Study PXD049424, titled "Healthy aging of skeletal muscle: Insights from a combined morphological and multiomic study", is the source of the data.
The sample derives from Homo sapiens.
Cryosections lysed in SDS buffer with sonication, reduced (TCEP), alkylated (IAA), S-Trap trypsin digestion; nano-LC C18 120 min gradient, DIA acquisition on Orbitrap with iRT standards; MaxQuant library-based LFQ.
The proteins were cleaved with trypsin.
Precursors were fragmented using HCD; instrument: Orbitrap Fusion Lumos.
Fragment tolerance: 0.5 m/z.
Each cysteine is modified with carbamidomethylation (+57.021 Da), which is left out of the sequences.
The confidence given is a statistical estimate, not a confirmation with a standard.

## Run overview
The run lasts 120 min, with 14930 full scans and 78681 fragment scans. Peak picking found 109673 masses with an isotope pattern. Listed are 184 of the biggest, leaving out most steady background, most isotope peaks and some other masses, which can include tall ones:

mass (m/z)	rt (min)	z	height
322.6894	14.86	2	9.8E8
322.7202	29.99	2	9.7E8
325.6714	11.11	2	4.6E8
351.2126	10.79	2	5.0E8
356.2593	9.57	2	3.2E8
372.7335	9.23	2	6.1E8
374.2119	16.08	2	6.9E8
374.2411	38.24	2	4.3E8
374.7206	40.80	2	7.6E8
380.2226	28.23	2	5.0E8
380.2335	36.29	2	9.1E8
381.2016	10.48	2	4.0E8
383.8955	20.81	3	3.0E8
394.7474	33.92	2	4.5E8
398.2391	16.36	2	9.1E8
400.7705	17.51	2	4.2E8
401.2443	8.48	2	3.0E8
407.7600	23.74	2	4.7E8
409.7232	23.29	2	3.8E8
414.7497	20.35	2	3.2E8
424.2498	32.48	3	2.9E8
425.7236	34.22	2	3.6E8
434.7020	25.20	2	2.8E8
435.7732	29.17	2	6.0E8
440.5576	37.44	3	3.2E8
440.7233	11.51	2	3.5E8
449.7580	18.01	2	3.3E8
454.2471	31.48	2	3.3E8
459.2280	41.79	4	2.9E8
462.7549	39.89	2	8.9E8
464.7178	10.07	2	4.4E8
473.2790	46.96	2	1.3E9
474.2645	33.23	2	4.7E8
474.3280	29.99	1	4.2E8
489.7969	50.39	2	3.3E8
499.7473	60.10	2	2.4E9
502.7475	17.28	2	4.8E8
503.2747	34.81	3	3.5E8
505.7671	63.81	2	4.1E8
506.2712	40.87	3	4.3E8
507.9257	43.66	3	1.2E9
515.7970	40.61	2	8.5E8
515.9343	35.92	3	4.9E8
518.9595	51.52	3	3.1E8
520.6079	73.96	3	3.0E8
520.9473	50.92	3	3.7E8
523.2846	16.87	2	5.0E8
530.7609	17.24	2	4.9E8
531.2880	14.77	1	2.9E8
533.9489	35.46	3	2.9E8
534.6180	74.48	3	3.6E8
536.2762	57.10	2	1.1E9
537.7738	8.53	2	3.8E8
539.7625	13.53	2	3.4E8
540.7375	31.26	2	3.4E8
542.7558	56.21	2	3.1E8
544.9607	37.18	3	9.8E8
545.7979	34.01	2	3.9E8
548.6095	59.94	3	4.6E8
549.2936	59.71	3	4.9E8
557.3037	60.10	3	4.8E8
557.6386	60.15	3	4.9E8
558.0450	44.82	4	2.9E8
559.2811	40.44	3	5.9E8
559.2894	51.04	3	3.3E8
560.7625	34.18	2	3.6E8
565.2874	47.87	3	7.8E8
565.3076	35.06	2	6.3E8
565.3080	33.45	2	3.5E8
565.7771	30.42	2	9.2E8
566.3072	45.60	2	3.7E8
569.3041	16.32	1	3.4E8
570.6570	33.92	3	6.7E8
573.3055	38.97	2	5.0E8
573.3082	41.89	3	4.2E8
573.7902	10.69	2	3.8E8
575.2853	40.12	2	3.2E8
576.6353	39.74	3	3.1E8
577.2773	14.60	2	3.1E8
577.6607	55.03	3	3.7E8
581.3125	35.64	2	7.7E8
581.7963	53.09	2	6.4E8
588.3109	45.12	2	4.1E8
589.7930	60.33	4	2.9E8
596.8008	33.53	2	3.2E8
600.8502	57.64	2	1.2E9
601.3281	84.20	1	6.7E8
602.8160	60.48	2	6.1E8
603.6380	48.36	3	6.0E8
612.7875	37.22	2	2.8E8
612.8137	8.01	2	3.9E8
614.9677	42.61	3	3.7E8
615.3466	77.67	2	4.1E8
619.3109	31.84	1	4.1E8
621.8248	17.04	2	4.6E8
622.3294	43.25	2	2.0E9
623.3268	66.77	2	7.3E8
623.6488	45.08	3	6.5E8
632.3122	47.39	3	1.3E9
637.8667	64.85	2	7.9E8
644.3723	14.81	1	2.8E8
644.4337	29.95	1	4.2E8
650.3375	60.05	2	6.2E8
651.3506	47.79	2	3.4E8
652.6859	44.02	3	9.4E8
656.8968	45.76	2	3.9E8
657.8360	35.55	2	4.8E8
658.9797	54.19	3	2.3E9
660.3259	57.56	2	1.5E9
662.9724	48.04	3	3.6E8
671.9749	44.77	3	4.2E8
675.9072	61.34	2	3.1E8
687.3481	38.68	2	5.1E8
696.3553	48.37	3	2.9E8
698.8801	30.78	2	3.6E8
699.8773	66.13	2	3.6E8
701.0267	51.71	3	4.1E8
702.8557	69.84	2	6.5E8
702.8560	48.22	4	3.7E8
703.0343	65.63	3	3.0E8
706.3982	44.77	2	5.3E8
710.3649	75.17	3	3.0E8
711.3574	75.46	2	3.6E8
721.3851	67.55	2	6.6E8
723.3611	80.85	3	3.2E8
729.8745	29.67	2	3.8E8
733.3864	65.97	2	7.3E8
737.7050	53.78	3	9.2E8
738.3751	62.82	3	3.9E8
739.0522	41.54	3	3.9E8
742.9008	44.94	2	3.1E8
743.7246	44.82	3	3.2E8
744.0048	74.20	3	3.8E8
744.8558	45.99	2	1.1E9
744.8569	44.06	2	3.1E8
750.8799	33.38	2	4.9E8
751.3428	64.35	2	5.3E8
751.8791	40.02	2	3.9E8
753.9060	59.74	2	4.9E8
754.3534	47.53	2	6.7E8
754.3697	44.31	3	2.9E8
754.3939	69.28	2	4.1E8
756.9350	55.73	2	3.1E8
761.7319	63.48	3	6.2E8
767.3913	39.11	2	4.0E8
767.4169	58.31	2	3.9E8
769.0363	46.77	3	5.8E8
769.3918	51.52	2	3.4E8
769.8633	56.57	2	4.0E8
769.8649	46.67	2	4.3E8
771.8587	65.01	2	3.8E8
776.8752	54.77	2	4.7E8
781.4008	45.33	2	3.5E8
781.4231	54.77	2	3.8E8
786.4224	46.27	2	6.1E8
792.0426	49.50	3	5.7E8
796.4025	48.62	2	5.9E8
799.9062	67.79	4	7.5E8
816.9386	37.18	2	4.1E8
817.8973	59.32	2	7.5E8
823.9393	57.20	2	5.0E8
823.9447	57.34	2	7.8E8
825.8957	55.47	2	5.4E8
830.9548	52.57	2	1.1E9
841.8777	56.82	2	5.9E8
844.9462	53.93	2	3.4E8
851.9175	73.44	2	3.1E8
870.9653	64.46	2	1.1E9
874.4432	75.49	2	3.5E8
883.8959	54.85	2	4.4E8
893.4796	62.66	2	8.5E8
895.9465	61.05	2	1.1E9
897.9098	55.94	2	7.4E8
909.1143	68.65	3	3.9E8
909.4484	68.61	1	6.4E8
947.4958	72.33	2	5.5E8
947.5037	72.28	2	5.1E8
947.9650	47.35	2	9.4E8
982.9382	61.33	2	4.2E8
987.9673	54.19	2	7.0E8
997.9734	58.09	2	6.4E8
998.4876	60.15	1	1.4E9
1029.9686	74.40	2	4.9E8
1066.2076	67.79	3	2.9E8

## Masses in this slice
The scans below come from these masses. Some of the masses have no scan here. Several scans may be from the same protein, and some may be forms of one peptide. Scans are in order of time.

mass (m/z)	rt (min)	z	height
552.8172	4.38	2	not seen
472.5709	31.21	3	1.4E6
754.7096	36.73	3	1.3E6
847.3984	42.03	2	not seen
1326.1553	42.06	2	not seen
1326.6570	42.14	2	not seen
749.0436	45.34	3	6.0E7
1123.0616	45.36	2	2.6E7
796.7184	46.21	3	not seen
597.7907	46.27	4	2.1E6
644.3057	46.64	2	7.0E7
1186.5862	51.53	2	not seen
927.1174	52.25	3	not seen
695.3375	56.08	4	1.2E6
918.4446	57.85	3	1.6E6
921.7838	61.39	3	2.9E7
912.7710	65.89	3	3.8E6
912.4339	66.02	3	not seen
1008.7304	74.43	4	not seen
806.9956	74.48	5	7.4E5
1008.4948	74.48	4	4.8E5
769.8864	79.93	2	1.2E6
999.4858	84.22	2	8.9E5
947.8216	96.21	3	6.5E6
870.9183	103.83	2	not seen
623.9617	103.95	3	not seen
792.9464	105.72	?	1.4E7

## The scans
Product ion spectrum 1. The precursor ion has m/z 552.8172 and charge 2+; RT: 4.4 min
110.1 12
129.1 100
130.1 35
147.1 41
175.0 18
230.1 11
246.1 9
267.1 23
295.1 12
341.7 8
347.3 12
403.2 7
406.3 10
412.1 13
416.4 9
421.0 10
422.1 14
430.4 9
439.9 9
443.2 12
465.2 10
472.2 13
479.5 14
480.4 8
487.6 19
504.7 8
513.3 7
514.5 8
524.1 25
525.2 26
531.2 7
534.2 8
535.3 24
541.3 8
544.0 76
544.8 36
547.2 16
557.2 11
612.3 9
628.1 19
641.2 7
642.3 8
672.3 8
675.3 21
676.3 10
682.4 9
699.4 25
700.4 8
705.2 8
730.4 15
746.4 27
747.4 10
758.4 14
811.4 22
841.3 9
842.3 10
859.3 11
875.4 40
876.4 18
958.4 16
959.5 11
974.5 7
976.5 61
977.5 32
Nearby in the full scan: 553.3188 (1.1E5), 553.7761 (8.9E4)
Matches: {"KTEAGATVTVK": "near certain, 99%"}
Source protein: Myosin-1 (MYH1, P12882) (or a close relative)
Fragment matches:
129.1  y1-H2O
147.1  y1
230.1  b2
246.1  y2
347.3  y3
412.1  b4-H2O
541.3  b6-NH3
544.0  p-H2O++
547.2  y5
641.2  b7-H2O
642.3  b7-NH3
675.3  y7
676.3  y7 iso1
730.4  a8
746.4  y8
747.4  y8 iso1
758.4  b8
841.3  b9-H2O
842.3  b9-NH3
859.3  b9
875.4  y9
876.4  y9 iso1
958.4  b10
976.5  y10
977.5  y10 iso1

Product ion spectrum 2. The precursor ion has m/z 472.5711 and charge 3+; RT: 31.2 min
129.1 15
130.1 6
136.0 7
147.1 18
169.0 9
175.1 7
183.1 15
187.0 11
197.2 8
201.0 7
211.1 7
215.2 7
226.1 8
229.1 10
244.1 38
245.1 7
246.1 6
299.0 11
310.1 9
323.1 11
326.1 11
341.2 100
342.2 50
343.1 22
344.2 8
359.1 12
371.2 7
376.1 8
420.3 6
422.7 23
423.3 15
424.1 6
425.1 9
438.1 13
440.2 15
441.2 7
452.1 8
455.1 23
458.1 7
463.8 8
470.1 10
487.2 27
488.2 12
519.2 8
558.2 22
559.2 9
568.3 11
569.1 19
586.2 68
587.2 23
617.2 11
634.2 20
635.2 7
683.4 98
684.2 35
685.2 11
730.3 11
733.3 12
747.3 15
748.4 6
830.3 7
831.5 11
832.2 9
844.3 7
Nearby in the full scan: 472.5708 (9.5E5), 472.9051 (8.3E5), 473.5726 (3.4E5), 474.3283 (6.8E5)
Matches: {"KDDQVFPMNPPK": "near certain, 99%"}
Source protein: Myosin-1 (MYH1, P12882) (or a close relative)
Fragment matches:
129.1  y1-H2O
147.1  y1
226.1  b2-H2O or y2-H2O
244.1  y2 or b2
323.1  y3-H2O
341.2  y3
359.1  b3
438.1  y4-NH3
455.1  y4
470.1  b4-NH3
487.2  b4
488.2  b4 iso1
558.2  a5
568.3  b5-H2O or y5-H2O
586.2  y5 or b5
683.4  y6
684.2  y6 iso1
733.3  b6

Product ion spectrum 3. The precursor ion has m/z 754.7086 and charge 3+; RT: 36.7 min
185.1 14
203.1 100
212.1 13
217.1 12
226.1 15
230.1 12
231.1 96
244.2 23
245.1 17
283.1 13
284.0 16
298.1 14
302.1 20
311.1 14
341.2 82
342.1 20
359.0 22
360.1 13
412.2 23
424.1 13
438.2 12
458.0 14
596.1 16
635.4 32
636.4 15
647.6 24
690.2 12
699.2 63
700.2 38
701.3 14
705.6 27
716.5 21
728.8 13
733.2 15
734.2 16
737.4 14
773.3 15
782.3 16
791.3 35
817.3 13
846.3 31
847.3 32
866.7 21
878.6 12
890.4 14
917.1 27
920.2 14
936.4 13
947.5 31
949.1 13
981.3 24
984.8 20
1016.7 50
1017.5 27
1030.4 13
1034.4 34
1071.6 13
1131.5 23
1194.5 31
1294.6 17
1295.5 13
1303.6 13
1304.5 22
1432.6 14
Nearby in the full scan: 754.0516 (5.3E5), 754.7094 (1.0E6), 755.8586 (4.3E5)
Matches: {"TEAGATVTVKDDQVFPM(ox)N(deam)PPK": "toss-up, 45%", "TEAGATVTVKDDQ(deam)VFPM(ox)NPPK": "long shot, 30%", "TEAGATVTVKDDQ(deam)VFP(ox)MNPPK": "long shot, 10%"}
Too few site-determining ions to place the modification firmly.
Source protein: Myosin-1 (MYH1, P12882)
Fragment matches, assuming the first:
203.1  a2
226.1  y2-H2O
231.1  b2
244.2  y2
284.0  b3-H2O
302.1  b3 or y5++
341.2  y3
359.0  b4
412.2  b5-H2O
424.1  y7++
438.2  y4-H2O
635.4  y17+++
699.2  b14-H2O++
773.3  b15-NH3++ or b15-H2O++
782.3  b15++
817.3  y14++
847.3  y7
866.7  y15++
917.1  y16++
981.3  y18++
1016.7  y19++
1304.5  y11
1432.6  y12

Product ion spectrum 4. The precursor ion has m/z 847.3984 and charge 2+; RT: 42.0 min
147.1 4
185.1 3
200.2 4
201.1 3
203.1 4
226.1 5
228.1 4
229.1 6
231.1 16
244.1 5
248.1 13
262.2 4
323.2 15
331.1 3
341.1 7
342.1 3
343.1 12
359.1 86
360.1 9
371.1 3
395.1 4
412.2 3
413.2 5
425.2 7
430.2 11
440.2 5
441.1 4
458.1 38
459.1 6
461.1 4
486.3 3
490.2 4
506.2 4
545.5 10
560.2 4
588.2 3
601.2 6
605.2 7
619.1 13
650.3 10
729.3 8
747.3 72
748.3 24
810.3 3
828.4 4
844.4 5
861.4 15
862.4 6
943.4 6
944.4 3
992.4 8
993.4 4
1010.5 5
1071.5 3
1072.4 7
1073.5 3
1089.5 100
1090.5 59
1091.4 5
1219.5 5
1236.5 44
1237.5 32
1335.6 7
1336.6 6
Matches: {"DDQVFPMNPPKYDK": "near certain, 99%"}
Source protein: Myosin-1 (MYH1, P12882) (or a close relative)
Fragment matches:
147.1  y1
203.1  a2
231.1  b2
244.1  y2-H2O
262.2  y2
331.1  a3
341.1  b3-H2O
359.1  b3
360.1  b3 iso1
425.2  y3
430.2  a4
440.2  b4-H2O
458.1  b4
459.1  b4 iso1
545.5  y9++
588.2  b5-NH3
605.2  b5
619.1  y10++
650.3  y5
729.3  y6-H2O
747.3  y6
748.3  y6 iso1
844.4  y7-NH3
861.4  y7
862.4  y7 iso1
992.4  y8
993.4  y8 iso1
1071.5  y9-H2O
1072.4  y9-NH3
1073.5  y9-NH3 iso1
1089.5  y9
1090.5  y9 iso1
1219.5  y10-NH3
1236.5  y10
1237.5  y10 iso1
1335.6  y11
1336.6  y11 iso1

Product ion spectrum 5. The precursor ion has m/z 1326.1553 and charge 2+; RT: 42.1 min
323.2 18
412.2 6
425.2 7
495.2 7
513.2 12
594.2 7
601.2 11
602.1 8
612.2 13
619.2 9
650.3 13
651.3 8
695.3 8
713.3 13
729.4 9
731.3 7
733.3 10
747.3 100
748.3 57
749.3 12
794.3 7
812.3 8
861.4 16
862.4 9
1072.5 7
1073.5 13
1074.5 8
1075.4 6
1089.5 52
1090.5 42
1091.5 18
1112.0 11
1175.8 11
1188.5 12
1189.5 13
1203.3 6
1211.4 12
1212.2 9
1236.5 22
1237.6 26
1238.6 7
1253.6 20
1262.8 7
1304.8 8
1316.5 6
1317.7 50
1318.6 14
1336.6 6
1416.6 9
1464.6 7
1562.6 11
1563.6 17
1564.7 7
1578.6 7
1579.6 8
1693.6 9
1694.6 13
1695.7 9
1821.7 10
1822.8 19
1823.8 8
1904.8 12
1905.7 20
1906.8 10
Against scan 4, this peptide measures about 957.51 Da heavier. The peaks in common include that scan's y3, y5, y6, y7, y9 and y10. Shifted by that mass: scan 4's b2 to 1188.5 (b12 here), b3 to 1316.5 (b13 here), b5 to 1562.6 (b15 here).
Matches: {"TEAGATVTVKDDQVFPMNPPKYDK": "very likely, 95%"}
Source protein: Myosin-1 (MYH1, P12882)
Fragment matches:
412.2  b5-H2O
425.2  y3
513.2  b6-H2O
612.2  b7-H2O
650.3  y5
713.3  b8-H2O
729.4  y6-H2O
731.3  b8
747.3  y6
748.3  y6 iso1
812.3  b9-H2O
861.4  y7
862.4  y7 iso1
1072.5  y9-NH3
1073.5  b11
1074.5  b11 iso1
1089.5  y9
1090.5  y9 iso1
1112.0  y19++
1175.8  y21++
1188.5  b12
1236.5  y10
1316.5  b13
1562.6  b15
1578.6  y13
1693.6  y14
1821.7  y15
1904.8  b18

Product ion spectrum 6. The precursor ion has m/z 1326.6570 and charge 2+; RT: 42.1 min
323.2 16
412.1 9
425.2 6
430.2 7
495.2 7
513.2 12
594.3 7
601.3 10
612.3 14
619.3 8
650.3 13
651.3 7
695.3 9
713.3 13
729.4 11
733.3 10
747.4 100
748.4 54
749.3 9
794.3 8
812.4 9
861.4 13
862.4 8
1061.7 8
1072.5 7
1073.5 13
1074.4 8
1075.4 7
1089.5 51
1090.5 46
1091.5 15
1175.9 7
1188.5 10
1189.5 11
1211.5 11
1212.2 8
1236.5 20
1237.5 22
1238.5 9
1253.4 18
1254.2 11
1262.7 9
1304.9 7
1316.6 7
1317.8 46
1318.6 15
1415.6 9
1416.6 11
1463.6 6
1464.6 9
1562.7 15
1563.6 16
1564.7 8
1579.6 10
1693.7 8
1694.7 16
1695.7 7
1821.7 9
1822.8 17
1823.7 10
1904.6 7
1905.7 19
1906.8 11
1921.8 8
Against scan 5, this peptide measures about 1.00 Da heavier. Shared peaks include scan 5's b11, b12, b13, b15, y3, y5, y6 and y21++.
Matches: {"TEAGATVTVKDDQVFPMN(deam)PPKYDK": "likely, 75%", "TEAGATVTVKDDQ(deam)VFPMNPPKYDK": "long shot, 10%", "something else": "long shot, 15%"}
Source protein: Myosin-1 (MYH1, P12882)
Fragment matches, assuming the first:
412.1  b5-H2O
425.2  y3
430.2  b5
513.2  b6-H2O
612.3  b7-H2O
650.3  y5
651.3  y5 iso1
713.3  b8-H2O
729.4  y6-H2O
733.3  y12++
747.4  y6
748.4  y6 iso1
812.4  b9-H2O
1061.7  y18++
1072.5  y9-H2O
1073.5  b11
1074.4  b11 iso1
1175.9  y21++
1188.5  b12
1211.5  y22++
1237.5  y10
1238.5  y10 iso1
1316.6  b13
1317.8  p-H2O++
1415.6  b14
1464.6  y12
1562.7  b15
1563.6  b15 iso1
1579.6  y13
1694.7  y14
1695.7  y14 iso1
1822.8  y15
1823.7  y15 iso1
1905.7  b18
1906.8  b18 iso1
1921.8  y16

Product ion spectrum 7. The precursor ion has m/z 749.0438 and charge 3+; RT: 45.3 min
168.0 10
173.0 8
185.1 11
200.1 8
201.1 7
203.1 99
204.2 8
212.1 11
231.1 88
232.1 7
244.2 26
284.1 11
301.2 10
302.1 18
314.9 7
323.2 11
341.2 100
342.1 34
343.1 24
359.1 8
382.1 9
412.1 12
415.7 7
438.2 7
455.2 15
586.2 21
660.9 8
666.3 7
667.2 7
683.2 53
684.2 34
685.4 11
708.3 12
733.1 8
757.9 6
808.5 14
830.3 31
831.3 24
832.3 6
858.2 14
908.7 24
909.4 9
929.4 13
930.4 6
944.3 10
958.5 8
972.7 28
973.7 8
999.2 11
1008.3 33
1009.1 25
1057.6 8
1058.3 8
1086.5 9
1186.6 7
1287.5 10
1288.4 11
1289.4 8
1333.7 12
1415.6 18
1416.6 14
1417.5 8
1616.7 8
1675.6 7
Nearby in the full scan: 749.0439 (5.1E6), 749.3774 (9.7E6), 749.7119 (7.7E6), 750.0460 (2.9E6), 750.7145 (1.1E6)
Compared with scan 5, the neutral mass is about 406.19 Da lighter. Moved by the same mass: that scan's y5 to 244.2 (y2 here), y6 to 341.2 (y3 here), y7 to 455.2 (y4 here), y9 to 683.2 (y6 here), y14 to 1287.5 (y11 here).
Matches: {"TEAGATVTVKDDQVFPMNPPK": "near certain, 99%"}
Source protein: Myosin-1 (MYH1, P12882)
Fragment matches:
203.1  a2
231.1  b2
244.2  y2
284.1  b3-H2O
302.1  b3
323.2  y3-H2O
341.2  y3
359.1  b4
412.1  b5-H2O
438.2  y4-NH3
455.2  y4
586.2  y5
666.3  y6-NH3
683.2  y6
708.3  y12++ or b14++
757.9  y13++
808.5  y14++
858.2  y15++
908.7  y16++
929.4  y8
930.4  y8 iso1
958.5  b10
972.7  y18++
1008.3  y19++
1057.6  y9
1287.5  y11
1415.6  y12 or b14

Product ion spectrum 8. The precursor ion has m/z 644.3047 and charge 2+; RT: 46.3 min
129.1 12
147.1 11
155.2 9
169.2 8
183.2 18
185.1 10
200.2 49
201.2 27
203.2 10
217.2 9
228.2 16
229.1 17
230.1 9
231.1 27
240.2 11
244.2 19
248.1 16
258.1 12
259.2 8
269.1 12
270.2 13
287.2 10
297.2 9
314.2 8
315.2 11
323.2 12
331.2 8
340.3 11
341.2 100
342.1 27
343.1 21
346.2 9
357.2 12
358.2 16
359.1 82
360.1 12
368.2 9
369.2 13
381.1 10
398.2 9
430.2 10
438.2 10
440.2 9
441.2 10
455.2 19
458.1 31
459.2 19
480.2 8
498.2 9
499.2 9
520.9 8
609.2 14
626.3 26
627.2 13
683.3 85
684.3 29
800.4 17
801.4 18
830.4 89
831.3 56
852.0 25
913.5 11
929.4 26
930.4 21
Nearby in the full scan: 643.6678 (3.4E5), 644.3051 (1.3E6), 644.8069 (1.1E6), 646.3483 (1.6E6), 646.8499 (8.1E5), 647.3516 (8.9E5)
Against scan 2, the neutral mass is about 128.10 Da lighter. Recurring here: scan 2's y1, y3, y4 and y6. Moved by the same mass: scan 2's b3 to 231.1 (b2 here), b4 to 359.1 (b3 here).
Matches: {"DDQVFPMNPPK": "near certain, 99%"}
Source protein: Myosin-1 (MYH1, P12882) (or a close relative)
Fragment matches:
147.1  y1
231.1  b2
244.2  y2
323.2  y3-H2O
341.2  y3
359.1  b3
360.1  b3 iso1
430.2  a4
438.2  y4-NH3
440.2  b4-H2O
441.2  b4-NH3
455.2  y4
458.1  b4
683.3  y6
684.3  y6 iso1
830.4  y7
831.3  y7 iso1
929.4  y8

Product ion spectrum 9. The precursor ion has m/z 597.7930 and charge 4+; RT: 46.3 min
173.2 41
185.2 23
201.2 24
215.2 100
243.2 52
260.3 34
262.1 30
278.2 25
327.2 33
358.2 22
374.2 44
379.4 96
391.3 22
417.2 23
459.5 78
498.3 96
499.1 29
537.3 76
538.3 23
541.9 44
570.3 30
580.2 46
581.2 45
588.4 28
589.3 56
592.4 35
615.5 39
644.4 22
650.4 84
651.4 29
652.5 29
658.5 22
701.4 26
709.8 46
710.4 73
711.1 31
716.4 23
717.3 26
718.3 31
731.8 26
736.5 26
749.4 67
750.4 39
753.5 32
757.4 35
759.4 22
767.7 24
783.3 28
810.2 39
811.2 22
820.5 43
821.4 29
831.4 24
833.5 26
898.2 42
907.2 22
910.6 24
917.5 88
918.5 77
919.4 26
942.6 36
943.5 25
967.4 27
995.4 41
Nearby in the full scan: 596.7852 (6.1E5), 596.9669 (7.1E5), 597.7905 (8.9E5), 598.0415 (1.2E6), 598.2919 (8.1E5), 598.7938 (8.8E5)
Matches: {"IEDM(ox)AM(ox)MTHLHEPAVLYNLK": "likely, 65%", "IEDM(ox)AMM(ox)THLHEPAVLYNLK": "long shot, 20%", "IEDMAM(ox)M(ox)THLHEPAVLYNLK": "long shot, 15%"}
Too few site-determining ions to place the modification firmly.
Source protein: Myosin-1 (MYH1, P12882) (or a close relative)
Fragment matches, assuming the first:
243.2  b2
260.3  y2
358.2  b3
374.2  y3
537.3  y4
538.3  y4 iso1
592.4  y10++
650.4  y5
651.4  y5 iso1
717.3  y12++
736.5  b12++
749.4  y6
750.4  y6 iso1
820.5  y7
821.4  y7 iso1
833.5  y14++
907.2  y15++
917.5  y8
942.6  y16++

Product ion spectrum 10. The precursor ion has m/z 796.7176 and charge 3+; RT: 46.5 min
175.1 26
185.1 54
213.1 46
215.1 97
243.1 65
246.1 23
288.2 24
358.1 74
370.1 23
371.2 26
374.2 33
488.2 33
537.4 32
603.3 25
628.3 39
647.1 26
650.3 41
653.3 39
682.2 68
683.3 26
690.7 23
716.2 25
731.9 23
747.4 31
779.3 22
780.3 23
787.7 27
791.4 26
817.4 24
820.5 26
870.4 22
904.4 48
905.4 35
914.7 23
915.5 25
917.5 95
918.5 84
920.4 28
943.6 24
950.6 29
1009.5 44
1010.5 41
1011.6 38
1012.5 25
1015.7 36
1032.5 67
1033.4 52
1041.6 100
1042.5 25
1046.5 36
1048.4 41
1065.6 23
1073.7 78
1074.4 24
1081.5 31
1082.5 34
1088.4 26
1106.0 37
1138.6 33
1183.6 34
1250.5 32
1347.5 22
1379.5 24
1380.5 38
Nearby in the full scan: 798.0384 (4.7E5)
Matches: {"IEDMAM(ox)M(ox)THLHEPAVLYNLK": "likely, 70%", "IEDM(ox)AM(ox)MTHLHEPAVLYNLK": "long shot, 15%", "IEDM(ox)AMM(ox)THLHEPAVLYNLK": "long shot, 10%"}
Too few site-determining ions to place the modification firmly.
Source protein: Myosin-1 (MYH1, P12882) (or a close relative)
Fragment matches, assuming the first:
215.1  a2
243.1  b2
358.1  b3
374.2  y3
537.4  y4
603.3  b10++
650.3  y5
716.2  y18+++
820.5  y7 or b14++
917.5  y8
950.6  y16++
1046.5  y9
1073.7  y18++
1074.4  b9-H2O
1183.6  y10

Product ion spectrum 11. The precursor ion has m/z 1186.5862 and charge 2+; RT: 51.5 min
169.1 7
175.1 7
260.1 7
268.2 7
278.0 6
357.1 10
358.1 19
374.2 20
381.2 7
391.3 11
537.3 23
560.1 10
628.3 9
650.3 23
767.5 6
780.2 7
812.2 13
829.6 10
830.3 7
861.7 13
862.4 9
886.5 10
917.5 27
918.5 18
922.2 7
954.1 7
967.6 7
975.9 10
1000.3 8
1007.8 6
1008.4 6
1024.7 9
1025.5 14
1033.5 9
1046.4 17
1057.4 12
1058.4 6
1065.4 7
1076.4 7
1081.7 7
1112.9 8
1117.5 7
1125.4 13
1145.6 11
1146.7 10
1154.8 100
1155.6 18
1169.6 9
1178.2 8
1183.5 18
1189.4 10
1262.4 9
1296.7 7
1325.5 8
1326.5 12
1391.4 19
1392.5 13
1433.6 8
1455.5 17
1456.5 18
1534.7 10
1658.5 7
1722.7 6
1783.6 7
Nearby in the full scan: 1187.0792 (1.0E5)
Matches: {"IEDMAM(ox)MTHLHEPAVLYNLK": "toss-up, 45%", "IEDMAMM(ox)THLHEPAVLYNLK": "toss-up, 40%", "something else": "long shot, 15%"}
Too few site-determining ions to place the modification firmly.
Source protein: Myosin-1 (MYH1, P12882) (or a close relative)
Fragment matches, assuming the first:
260.1  y2
357.1  y3-NH3
358.1  b3
374.2  y3
537.3  y4
560.1  b5
650.3  y5
917.5  y8
918.5  y8 iso1
922.2  b8-NH3
1008.4  y17++
1046.4  y9
1065.4  y18++
1076.4  b9
1183.5  y10
1189.4  b10
1296.7  y11
1326.5  b11
1433.6  y12
1455.5  b12
1456.5  b12 iso1
1534.7  y13
1722.7  b15

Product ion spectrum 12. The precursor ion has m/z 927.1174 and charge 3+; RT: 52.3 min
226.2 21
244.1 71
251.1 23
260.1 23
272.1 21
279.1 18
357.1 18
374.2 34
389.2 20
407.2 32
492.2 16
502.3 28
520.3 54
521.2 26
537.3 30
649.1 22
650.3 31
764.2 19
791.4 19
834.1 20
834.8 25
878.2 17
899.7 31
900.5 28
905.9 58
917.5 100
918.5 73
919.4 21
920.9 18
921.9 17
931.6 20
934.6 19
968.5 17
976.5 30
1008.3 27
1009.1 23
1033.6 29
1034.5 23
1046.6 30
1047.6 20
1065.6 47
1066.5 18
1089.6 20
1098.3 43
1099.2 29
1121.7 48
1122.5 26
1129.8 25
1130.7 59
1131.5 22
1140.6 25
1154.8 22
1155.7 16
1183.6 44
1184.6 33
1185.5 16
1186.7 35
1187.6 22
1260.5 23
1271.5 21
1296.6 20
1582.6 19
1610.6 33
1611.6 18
Matches: {"YDKIEDM(ox)AMMTHLHEPAVLYNLK at M+1": "very likely, 90%"}
Source protein: Myosin-1 (MYH1, P12882) (or a close relative)
Fragment matches:
251.1  a2
260.1  y2
279.1  b2
357.1  y3-NH3
374.2  y3
389.2  b3-H2O
407.2  b3
492.2  b8++ or a4
502.3  b4-H2O
520.3  b4
537.3  y4
649.1  y11++ or b5
650.3  y5
764.2  b6
791.4  y20+++
878.2  b22+++
917.5  y8
918.5  y8 iso1
920.9  p-H2O+++
931.6  b15++
934.6  y16++
1008.3  y17++
1046.6  y9
1047.6  y9 iso1
1065.6  y18++
1121.7  b19++
1129.8  y19++
1183.6  y10
1184.6  y10 iso1
1186.7  y20++
1260.5  b21++
1296.6  y11

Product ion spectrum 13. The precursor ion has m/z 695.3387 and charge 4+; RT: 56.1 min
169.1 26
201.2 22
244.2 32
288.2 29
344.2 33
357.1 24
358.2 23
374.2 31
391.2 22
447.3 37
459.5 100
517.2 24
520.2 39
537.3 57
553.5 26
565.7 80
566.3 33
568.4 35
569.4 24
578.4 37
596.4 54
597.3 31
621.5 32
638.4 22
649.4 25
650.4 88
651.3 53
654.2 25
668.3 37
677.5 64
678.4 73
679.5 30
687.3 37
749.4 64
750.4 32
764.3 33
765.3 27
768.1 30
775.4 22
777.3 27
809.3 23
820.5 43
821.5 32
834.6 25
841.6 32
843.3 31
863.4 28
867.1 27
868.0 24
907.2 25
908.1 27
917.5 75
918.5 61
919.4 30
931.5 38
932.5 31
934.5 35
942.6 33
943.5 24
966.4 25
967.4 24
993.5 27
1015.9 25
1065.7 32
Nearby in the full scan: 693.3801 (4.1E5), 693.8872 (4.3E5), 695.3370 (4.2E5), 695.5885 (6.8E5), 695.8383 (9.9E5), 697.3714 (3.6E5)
Matches: {"YDKIEDMAMM(ox)THLHEPAVLYNLK": "likely, 75%", "YDKIEDMAM(ox)MTHLHEPAVLYNLK": "long shot, 15%", "YDKIEDM(ox)AMMTHLHEPAVLYNLK": "long shot, 5%"}
Too few site-determining ions to place the modification firmly.
Source protein: Myosin-1 (MYH1, P12882) (or a close relative)
Fragment matches, assuming the first:
357.1  y3-NH3
374.2  y3
520.2  b4
537.3  y4
578.4  b14+++
621.5  b15+++
649.4  b5 or y11++
650.4  y5
677.5  b17+++
749.4  y6
750.4  y6 iso1
764.3  b6
768.1  y13++
820.5  y7
841.6  y14++
867.1  b14++
907.2  y15++
917.5  y8
931.5  b15++
942.6  y16++
966.4  b8
1015.9  b17++
1065.7  y18++

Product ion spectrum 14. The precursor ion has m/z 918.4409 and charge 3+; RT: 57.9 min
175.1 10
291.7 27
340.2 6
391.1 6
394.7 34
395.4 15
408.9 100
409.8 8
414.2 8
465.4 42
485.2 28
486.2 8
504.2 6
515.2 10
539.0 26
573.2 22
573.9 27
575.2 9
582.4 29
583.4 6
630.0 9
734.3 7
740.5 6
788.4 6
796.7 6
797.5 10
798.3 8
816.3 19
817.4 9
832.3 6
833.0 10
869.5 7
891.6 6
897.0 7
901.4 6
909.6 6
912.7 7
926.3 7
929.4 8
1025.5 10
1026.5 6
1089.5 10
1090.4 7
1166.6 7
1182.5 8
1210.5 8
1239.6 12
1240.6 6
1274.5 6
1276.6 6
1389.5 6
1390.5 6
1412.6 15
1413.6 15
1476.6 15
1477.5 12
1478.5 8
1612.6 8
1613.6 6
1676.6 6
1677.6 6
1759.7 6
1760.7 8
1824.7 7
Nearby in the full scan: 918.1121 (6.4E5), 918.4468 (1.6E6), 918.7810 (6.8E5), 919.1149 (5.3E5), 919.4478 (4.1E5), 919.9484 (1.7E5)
Matches: {"RQEAPPHIFSISDNAYQFM(ox)LTDR at M+1": "likely, 75%", "RQEAPPHIFSISDN(deam)AYQFM(ox)LTDR": "long shot, 5%", "something else": "long shot, 20%"}
Source protein: Myosin-1 (MYH1, P12882) (or a close relative)
Fragment matches, assuming the first:
175.1  y1
291.7  b5++
340.2  b6++
391.1  y3
408.9  b7++
414.2  b3
465.4  b8++
485.2  b4
504.2  y4
539.0  b9++
573.2  b10-H2O++
582.4  b10++
630.0  b11-H2O++
796.7  b14++
798.3  y6
816.3  b7
817.4  b7 iso1
832.3  b15++
901.4  a8
926.3  y7
929.4  b8
1089.5  y8
1090.4  y8 iso1
1274.5  y10
1276.6  b11
1389.5  y11
1390.5  y11 iso1
1476.6  y12
1477.5  y12 iso1
1676.6  y14
1677.6  y14 iso1

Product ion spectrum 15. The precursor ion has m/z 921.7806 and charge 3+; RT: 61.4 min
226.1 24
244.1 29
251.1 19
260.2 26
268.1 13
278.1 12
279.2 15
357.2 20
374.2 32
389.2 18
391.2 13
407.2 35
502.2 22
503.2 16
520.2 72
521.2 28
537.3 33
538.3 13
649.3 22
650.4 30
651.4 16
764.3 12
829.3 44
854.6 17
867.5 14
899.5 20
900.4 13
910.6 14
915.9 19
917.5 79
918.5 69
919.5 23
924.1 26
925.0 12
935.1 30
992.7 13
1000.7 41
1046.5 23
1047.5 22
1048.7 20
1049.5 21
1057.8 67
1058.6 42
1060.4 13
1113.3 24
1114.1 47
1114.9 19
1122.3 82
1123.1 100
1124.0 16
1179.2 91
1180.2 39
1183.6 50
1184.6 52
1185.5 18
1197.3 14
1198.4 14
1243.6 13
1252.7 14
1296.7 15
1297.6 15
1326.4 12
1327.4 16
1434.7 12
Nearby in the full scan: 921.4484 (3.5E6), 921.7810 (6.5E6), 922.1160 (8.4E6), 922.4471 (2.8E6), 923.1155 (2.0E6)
Matches: no confident match

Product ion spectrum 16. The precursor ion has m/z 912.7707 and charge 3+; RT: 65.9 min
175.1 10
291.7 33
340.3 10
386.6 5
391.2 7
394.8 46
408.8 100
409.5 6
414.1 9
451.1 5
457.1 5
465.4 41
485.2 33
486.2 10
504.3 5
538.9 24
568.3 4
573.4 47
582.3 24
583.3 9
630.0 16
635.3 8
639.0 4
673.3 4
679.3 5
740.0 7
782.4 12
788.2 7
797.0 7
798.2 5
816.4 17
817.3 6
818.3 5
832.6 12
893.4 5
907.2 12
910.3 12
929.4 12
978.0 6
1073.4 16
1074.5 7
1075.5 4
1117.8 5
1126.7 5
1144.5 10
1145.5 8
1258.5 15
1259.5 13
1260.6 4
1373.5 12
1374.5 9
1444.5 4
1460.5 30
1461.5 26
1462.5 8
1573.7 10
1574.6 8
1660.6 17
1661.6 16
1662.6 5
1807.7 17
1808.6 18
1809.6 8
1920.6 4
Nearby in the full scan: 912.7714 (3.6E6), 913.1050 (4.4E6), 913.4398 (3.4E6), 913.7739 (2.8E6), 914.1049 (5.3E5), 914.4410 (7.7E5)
Matches: {"RQEAPPHIFSISDNAYQFMLTDR": "very likely, 90%"}
Source protein: Myosin-1 (MYH1, P12882) (or a close relative)
Fragment matches:
175.1  y1
291.7  b5++
340.3  b6++
391.2  y3
408.8  b7++
414.1  b3
457.1  a4
465.4  b8++
485.2  b4
486.2  b4 iso1
504.3  y4
538.9  b9++
582.3  b5 or b10++
630.0  b11-H2O++ or y10++
635.3  y5
639.0  b11++
673.3  b12-H2O++
679.3  b6
740.0  b13++
782.4  y6
797.0  b14++
816.4  b7
817.3  b7 iso1
832.6  b15++
893.4  y7-NH3
910.3  y7
929.4  b8
978.0  b17++
1073.4  y8
1074.5  y8 iso1
1126.7  y19++
1144.5  y9
1258.5  y10
1259.5  y10 iso1
1373.5  y11
1374.5  y11 iso1
1460.5  y12
1461.5  y12 iso1
1573.7  y13
1574.6  y13 iso1
1660.6  y14
1661.6  y14 iso1
1807.7  y15
1808.6  y15 iso1
1920.6  y16

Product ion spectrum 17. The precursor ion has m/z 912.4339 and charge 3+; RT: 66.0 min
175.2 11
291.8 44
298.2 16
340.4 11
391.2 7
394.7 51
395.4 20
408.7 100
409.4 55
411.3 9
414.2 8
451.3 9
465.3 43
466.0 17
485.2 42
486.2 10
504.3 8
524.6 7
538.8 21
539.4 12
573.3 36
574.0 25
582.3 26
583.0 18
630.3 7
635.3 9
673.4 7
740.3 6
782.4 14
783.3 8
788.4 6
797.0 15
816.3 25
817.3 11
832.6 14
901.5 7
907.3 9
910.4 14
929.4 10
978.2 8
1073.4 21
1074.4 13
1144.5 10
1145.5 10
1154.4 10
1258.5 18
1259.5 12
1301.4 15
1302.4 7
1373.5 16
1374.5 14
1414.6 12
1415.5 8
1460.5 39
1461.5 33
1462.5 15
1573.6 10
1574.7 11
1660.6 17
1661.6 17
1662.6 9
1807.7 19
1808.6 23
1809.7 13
Matches: unassigned

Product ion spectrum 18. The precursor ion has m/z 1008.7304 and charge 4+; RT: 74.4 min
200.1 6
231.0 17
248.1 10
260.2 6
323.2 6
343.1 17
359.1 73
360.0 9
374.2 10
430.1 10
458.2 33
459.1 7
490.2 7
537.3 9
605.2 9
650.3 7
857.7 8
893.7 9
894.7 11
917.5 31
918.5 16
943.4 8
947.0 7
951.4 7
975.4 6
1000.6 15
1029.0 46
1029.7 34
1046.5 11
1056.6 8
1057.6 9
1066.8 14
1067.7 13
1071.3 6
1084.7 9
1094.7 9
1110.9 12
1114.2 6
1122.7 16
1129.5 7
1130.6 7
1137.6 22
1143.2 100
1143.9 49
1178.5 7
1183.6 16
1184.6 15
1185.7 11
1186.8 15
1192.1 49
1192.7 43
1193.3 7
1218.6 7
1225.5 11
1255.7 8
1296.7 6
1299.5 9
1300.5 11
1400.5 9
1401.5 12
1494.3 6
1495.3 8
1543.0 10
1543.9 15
Matches: {"DDQVFPMN(deam)PPKYDKIEDMAMMTHLHEPAVLYNLK": "long shot, 20%", "DDQVFPMNPPKYDKIEDMAMMTHLHEPAVLYNLK at M+1": "long shot, 15%", "something else": "likely, 65%"}
Deamidation and a 13C precursor both add about 1 Da.
Source protein: Myosin-1 (MYH1, P12882) (or a close relative), if the peptide is right
Fragment matches, assuming the first:
231.0  b2
260.2  y2
359.1  b3
360.0  b3 iso1
374.2  y3
458.2  b4
459.1  b4 iso1
537.3  y4
605.2  b5
650.3  y5
917.5  y8
918.5  y8 iso1
1029.0  y26+++
1046.5  y9
1057.6  y18++
1110.9  y28+++
1143.2  y29+++
1178.5  y20++
1183.6  y10
1192.7  y30+++
1225.5  y31+++
1296.7  y11
1494.3  y25++
1543.0  y26++

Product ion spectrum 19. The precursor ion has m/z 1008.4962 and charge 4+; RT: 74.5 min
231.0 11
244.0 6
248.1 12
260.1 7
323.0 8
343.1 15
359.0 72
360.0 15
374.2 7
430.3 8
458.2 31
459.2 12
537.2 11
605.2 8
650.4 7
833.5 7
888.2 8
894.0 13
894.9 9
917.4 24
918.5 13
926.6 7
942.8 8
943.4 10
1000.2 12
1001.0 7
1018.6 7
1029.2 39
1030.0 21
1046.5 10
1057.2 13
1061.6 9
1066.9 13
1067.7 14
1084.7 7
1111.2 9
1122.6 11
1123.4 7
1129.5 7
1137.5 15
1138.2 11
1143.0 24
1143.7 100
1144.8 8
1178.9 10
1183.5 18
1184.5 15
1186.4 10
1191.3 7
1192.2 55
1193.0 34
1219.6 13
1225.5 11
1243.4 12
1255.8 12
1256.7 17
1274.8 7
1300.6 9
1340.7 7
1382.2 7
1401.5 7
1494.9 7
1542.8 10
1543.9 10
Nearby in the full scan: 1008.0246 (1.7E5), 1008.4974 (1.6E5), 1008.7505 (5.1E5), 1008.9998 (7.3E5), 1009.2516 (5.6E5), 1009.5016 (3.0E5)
Against scan 4, this peptide measures about 2337.17 Da heavier. Shared peaks include that scan's b2, b3, b4 and b5.
Matches: {"DDQVFPMNPPKYDKIEDMAMMTHLHEPAVLYNLK": "very likely, 90%"}
Source protein: Myosin-1 (MYH1, P12882) (or a close relative)
Fragment matches:
231.0  b2
260.1  y2
359.0  b3
360.0  b3 iso1
374.2  y3
458.2  b4
459.2  b4 iso1
537.2  y4
605.2  b5
650.4  y5
917.4  y8
918.5  y8 iso1
1000.2  y17++
1029.2  y26+++
1046.5  y9
1066.9  y27+++
1143.0  y29+++
1178.9  y20++
1183.5  y10 or b20++
1192.2  y30+++
1382.2  y23++
1542.8  y26++

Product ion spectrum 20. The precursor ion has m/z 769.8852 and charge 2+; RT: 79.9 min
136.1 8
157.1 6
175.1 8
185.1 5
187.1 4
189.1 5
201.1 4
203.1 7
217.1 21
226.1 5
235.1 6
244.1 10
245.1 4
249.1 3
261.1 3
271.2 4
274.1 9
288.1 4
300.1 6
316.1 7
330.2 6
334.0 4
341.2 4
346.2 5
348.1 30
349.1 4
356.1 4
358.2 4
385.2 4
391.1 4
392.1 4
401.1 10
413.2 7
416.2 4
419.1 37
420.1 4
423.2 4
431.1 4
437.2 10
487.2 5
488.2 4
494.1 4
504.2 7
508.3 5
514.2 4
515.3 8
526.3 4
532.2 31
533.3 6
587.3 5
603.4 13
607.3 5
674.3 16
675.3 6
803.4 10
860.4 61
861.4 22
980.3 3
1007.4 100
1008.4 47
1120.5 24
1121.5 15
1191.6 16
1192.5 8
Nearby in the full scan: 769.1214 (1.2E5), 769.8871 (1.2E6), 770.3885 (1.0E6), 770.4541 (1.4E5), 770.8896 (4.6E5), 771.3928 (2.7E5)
Matches: {"SEMAIFGEAAPFLR": "near certain, 99%"}
Source protein: Myosin-1 (MYH1, P12882) (or a close relative)
Fragment matches:
157.1  y1-H2O
175.1  y1
189.1  a2
217.1  b2
271.2  y2-NH3
288.1  y2
330.2  b3-H2O
348.1  b3
391.1  a4
401.1  b4-H2O
419.1  b4
420.1  b4 iso1
514.2  b5-H2O
515.3  y4-NH3
532.2  b5 or y4
603.4  y5
674.3  y6
675.3  y6 iso1
803.4  y7
860.4  y8
861.4  y8 iso1
1007.4  y9 or b10
1120.5  y10
1121.5  y10 iso1
1191.6  y11
1192.5  y11 iso1

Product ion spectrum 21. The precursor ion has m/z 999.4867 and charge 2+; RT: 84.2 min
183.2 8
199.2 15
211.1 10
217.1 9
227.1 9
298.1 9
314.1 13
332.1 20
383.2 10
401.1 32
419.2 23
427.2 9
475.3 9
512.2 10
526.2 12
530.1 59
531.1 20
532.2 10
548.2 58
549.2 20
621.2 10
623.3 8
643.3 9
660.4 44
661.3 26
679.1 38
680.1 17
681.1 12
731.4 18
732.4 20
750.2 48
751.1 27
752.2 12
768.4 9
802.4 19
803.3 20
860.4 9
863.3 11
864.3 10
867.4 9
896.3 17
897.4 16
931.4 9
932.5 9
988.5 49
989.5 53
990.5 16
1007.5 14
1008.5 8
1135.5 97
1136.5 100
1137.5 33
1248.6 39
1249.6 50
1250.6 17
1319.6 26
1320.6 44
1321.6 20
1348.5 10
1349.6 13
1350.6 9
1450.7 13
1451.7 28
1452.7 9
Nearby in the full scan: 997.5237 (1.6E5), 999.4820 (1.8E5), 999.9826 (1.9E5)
Matches: {"(ac)-SSDSEMAIFGEAAPFLRK": "near certain, 99%"}
Source protein: Myosin-1 (MYH1, P12882) (or a close relative)
Fragment matches:
217.1  b2
314.1  b3-H2O
332.1  b3
401.1  b4-H2O
419.2  b4
530.1  b5-H2O
531.1  b5-H2O iso1
548.2  b5
549.2  b5 iso1
643.3  y5-NH3
660.4  y5
679.1  b6
680.1  b6 iso1
731.4  y6
750.2  b7
751.1  b7 iso1
802.4  y7
863.3  b8
931.4  y8
988.5  y9
1135.5  y10
1248.6  y11
1319.6  y12
1450.7  y13

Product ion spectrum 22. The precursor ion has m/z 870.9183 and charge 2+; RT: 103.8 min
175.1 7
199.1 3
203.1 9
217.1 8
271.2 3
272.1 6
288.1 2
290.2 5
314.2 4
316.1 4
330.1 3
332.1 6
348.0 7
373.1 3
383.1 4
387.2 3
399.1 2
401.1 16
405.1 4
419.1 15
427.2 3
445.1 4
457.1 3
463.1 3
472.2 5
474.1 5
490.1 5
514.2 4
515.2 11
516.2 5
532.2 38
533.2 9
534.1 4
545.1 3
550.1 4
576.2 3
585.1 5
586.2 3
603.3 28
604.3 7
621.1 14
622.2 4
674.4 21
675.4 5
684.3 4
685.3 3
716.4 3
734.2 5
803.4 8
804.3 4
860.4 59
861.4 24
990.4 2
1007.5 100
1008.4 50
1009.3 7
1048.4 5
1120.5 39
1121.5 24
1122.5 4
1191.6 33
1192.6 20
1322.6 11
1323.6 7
Compared with scan 20, this peptide measures about 202.07 Da heavier. Shared peaks include that scan's y2, y5, y6, y7, y8, y10 and y11. Moved by the same mass: scan 20's b2 to 419.1 (b4 here), b3 to 550.1 (b5 here), b4 to 621.1 (b6 here).
Matches: {"SDSEMAIFGEAAPFLR": "near certain, 99%"}
Source protein: Myosin-1 (MYH1, P12882) (or a close relative)
Fragment matches:
203.1  b2
271.2  y2-NH3
272.1  b3-H2O
288.1  y2
401.1  b4-H2O
419.1  b4
514.2  y4-H2O
515.2  y4-NH3
516.2  y4-NH3 iso1
532.2  y4
533.2  y4 iso1
550.1  b5
603.3  y5
604.3  y5 iso1
621.1  b6
622.2  b6 iso1
674.4  y6
675.4  y6 iso1
716.4  b7-H2O
734.2  b7
803.4  y7
804.3  y7 iso1
860.4  y8
861.4  y8 iso1
990.4  y9-NH3
1007.5  y9
1008.4  y9 iso1
1120.5  y10
1121.5  y10 iso1
1191.6  y11
1192.6  y11 iso1
1322.6  y12
1323.6  y12 iso1

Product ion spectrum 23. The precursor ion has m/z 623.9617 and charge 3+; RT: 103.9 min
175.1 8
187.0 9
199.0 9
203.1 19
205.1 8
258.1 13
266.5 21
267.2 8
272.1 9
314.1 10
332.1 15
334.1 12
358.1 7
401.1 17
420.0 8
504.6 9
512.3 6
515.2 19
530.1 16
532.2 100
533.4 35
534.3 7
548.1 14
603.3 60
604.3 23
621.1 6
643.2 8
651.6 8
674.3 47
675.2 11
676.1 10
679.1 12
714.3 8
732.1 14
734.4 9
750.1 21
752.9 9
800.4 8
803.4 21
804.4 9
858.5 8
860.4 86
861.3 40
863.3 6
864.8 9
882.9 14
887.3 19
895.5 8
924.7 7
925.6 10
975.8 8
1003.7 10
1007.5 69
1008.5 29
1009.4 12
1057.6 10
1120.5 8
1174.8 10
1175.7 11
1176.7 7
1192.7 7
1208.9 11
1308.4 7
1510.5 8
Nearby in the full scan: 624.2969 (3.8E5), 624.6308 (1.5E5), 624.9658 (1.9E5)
Against scan 21, this peptide measures about 128.10 Da lighter. Recurring here: that scan's b3, b5, b6, b7 and b8. Shifted by that mass: that scan's y5 to 532.2 (y4 here), y6 to 603.3 (y5 here), y7 to 674.3 (y6 here), y8 to 803.4 (y7 here), y9 to 860.4 (y8 here).
Matches: {"(ac)-SSDSEMAIFGEAAPFLR": "near certain, 99%"}
Source protein: Myosin-1 (MYH1, P12882) (or a close relative)
Fragment matches:
175.1  y1
199.0  b2-H2O
314.1  b3-H2O
332.1  b3
401.1  b4-H2O
504.6  y9++
515.2  y4-NH3
530.1  b5-H2O
532.2  y4
533.4  y4 iso1
548.1  b5
603.3  y5
604.3  y5 iso1
674.3  y6
675.2  y6 iso1
679.1  b6
750.1  b7
803.4  y7
804.4  y7 iso1
860.4  y8
861.3  y8 iso1
863.3  b8
1007.5  y9
1008.5  y9 iso1
1120.5  y10

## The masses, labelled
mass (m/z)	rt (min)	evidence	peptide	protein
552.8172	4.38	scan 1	KTEAGATVTVK	MYH1 (or a close relative)
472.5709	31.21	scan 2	KDDQVFPMNPPK	MYH1 (or a close relative)
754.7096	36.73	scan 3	TEAGATVTVKDDQVFPM(ox)N(deam)PPK (site uncertain)	MYH1
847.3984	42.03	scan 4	DDQVFPMNPPKYDK	MYH1 (or a close relative)
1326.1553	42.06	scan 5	TEAGATVTVKDDQVFPMNPPKYDK	MYH1
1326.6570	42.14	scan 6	TEAGATVTVKDDQVFPMN(deam)PPKYDK (uncertain)	MYH1
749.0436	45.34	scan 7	TEAGATVTVKDDQVFPMNPPK	MYH1
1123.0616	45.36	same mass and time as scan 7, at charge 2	TEAGATVTVKDDQVFPMNPPK	MYH1
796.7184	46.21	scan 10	IEDMAM(ox)M(ox)THLHEPAVLYNLK (site uncertain)	MYH1 (or a close relative)
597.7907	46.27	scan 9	IEDM(ox)AM(ox)MTHLHEPAVLYNLK (site uncertain)	MYH1 (or a close relative)
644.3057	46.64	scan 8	DDQVFPMNPPK	MYH1 (or a close relative)
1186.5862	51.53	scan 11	IEDMAM(ox)MTHLHEPAVLYNLK (site uncertain)	MYH1 (or a close relative)
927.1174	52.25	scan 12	YDKIEDM(ox)AMMTHLHEPAVLYNLK at M+1	MYH1 (or a close relative)
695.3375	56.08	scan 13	YDKIEDMAMM(ox)THLHEPAVLYNLK (site uncertain)	MYH1 (or a close relative)
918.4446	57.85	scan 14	RQEAPPHIFSISDNAYQFM(ox)LTDR at M+1 (modification uncertain)	MYH1 (or a close relative)
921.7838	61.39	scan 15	no label	-
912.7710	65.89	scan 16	RQEAPPHIFSISDNAYQFMLTDR	MYH1 (or a close relative)
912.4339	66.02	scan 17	no label	-
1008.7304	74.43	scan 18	DDQVFPMN(deam)PPKYDKIEDMAMMTHLHEPAVLYNLK (only a guess)	MYH1 (or a close relative), if the peptide is right
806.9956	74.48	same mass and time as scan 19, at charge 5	DDQVFPMNPPKYDKIEDMAMMTHLHEPAVLYNLK	MYH1 (or a close relative)
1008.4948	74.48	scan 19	DDQVFPMNPPKYDKIEDMAMMTHLHEPAVLYNLK	MYH1 (or a close relative)
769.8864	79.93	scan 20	SEMAIFGEAAPFLR	MYH1 (or a close relative)
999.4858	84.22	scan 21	(ac)-SSDSEMAIFGEAAPFLRK	MYH1 (or a close relative)
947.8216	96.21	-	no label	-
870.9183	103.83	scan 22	SDSEMAIFGEAAPFLR	MYH1 (or a close relative)
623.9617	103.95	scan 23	(ac)-SSDSEMAIFGEAAPFLR	MYH1 (or a close relative)
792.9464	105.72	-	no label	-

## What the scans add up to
- Scans 1, 2, 3, 4, 5, 6, 7, 8, 9, 10, 11, 12, 13, 14, 16, 19, 20, 21, 22 and 23: 14 peptides of Myosin-1 (MYH1, P12882). These scans cover residues 2-19, 63-107 and 148-170 of its 1939 residues. 12 of the peptides could also come from a close relative. Scan 18 may belong here too.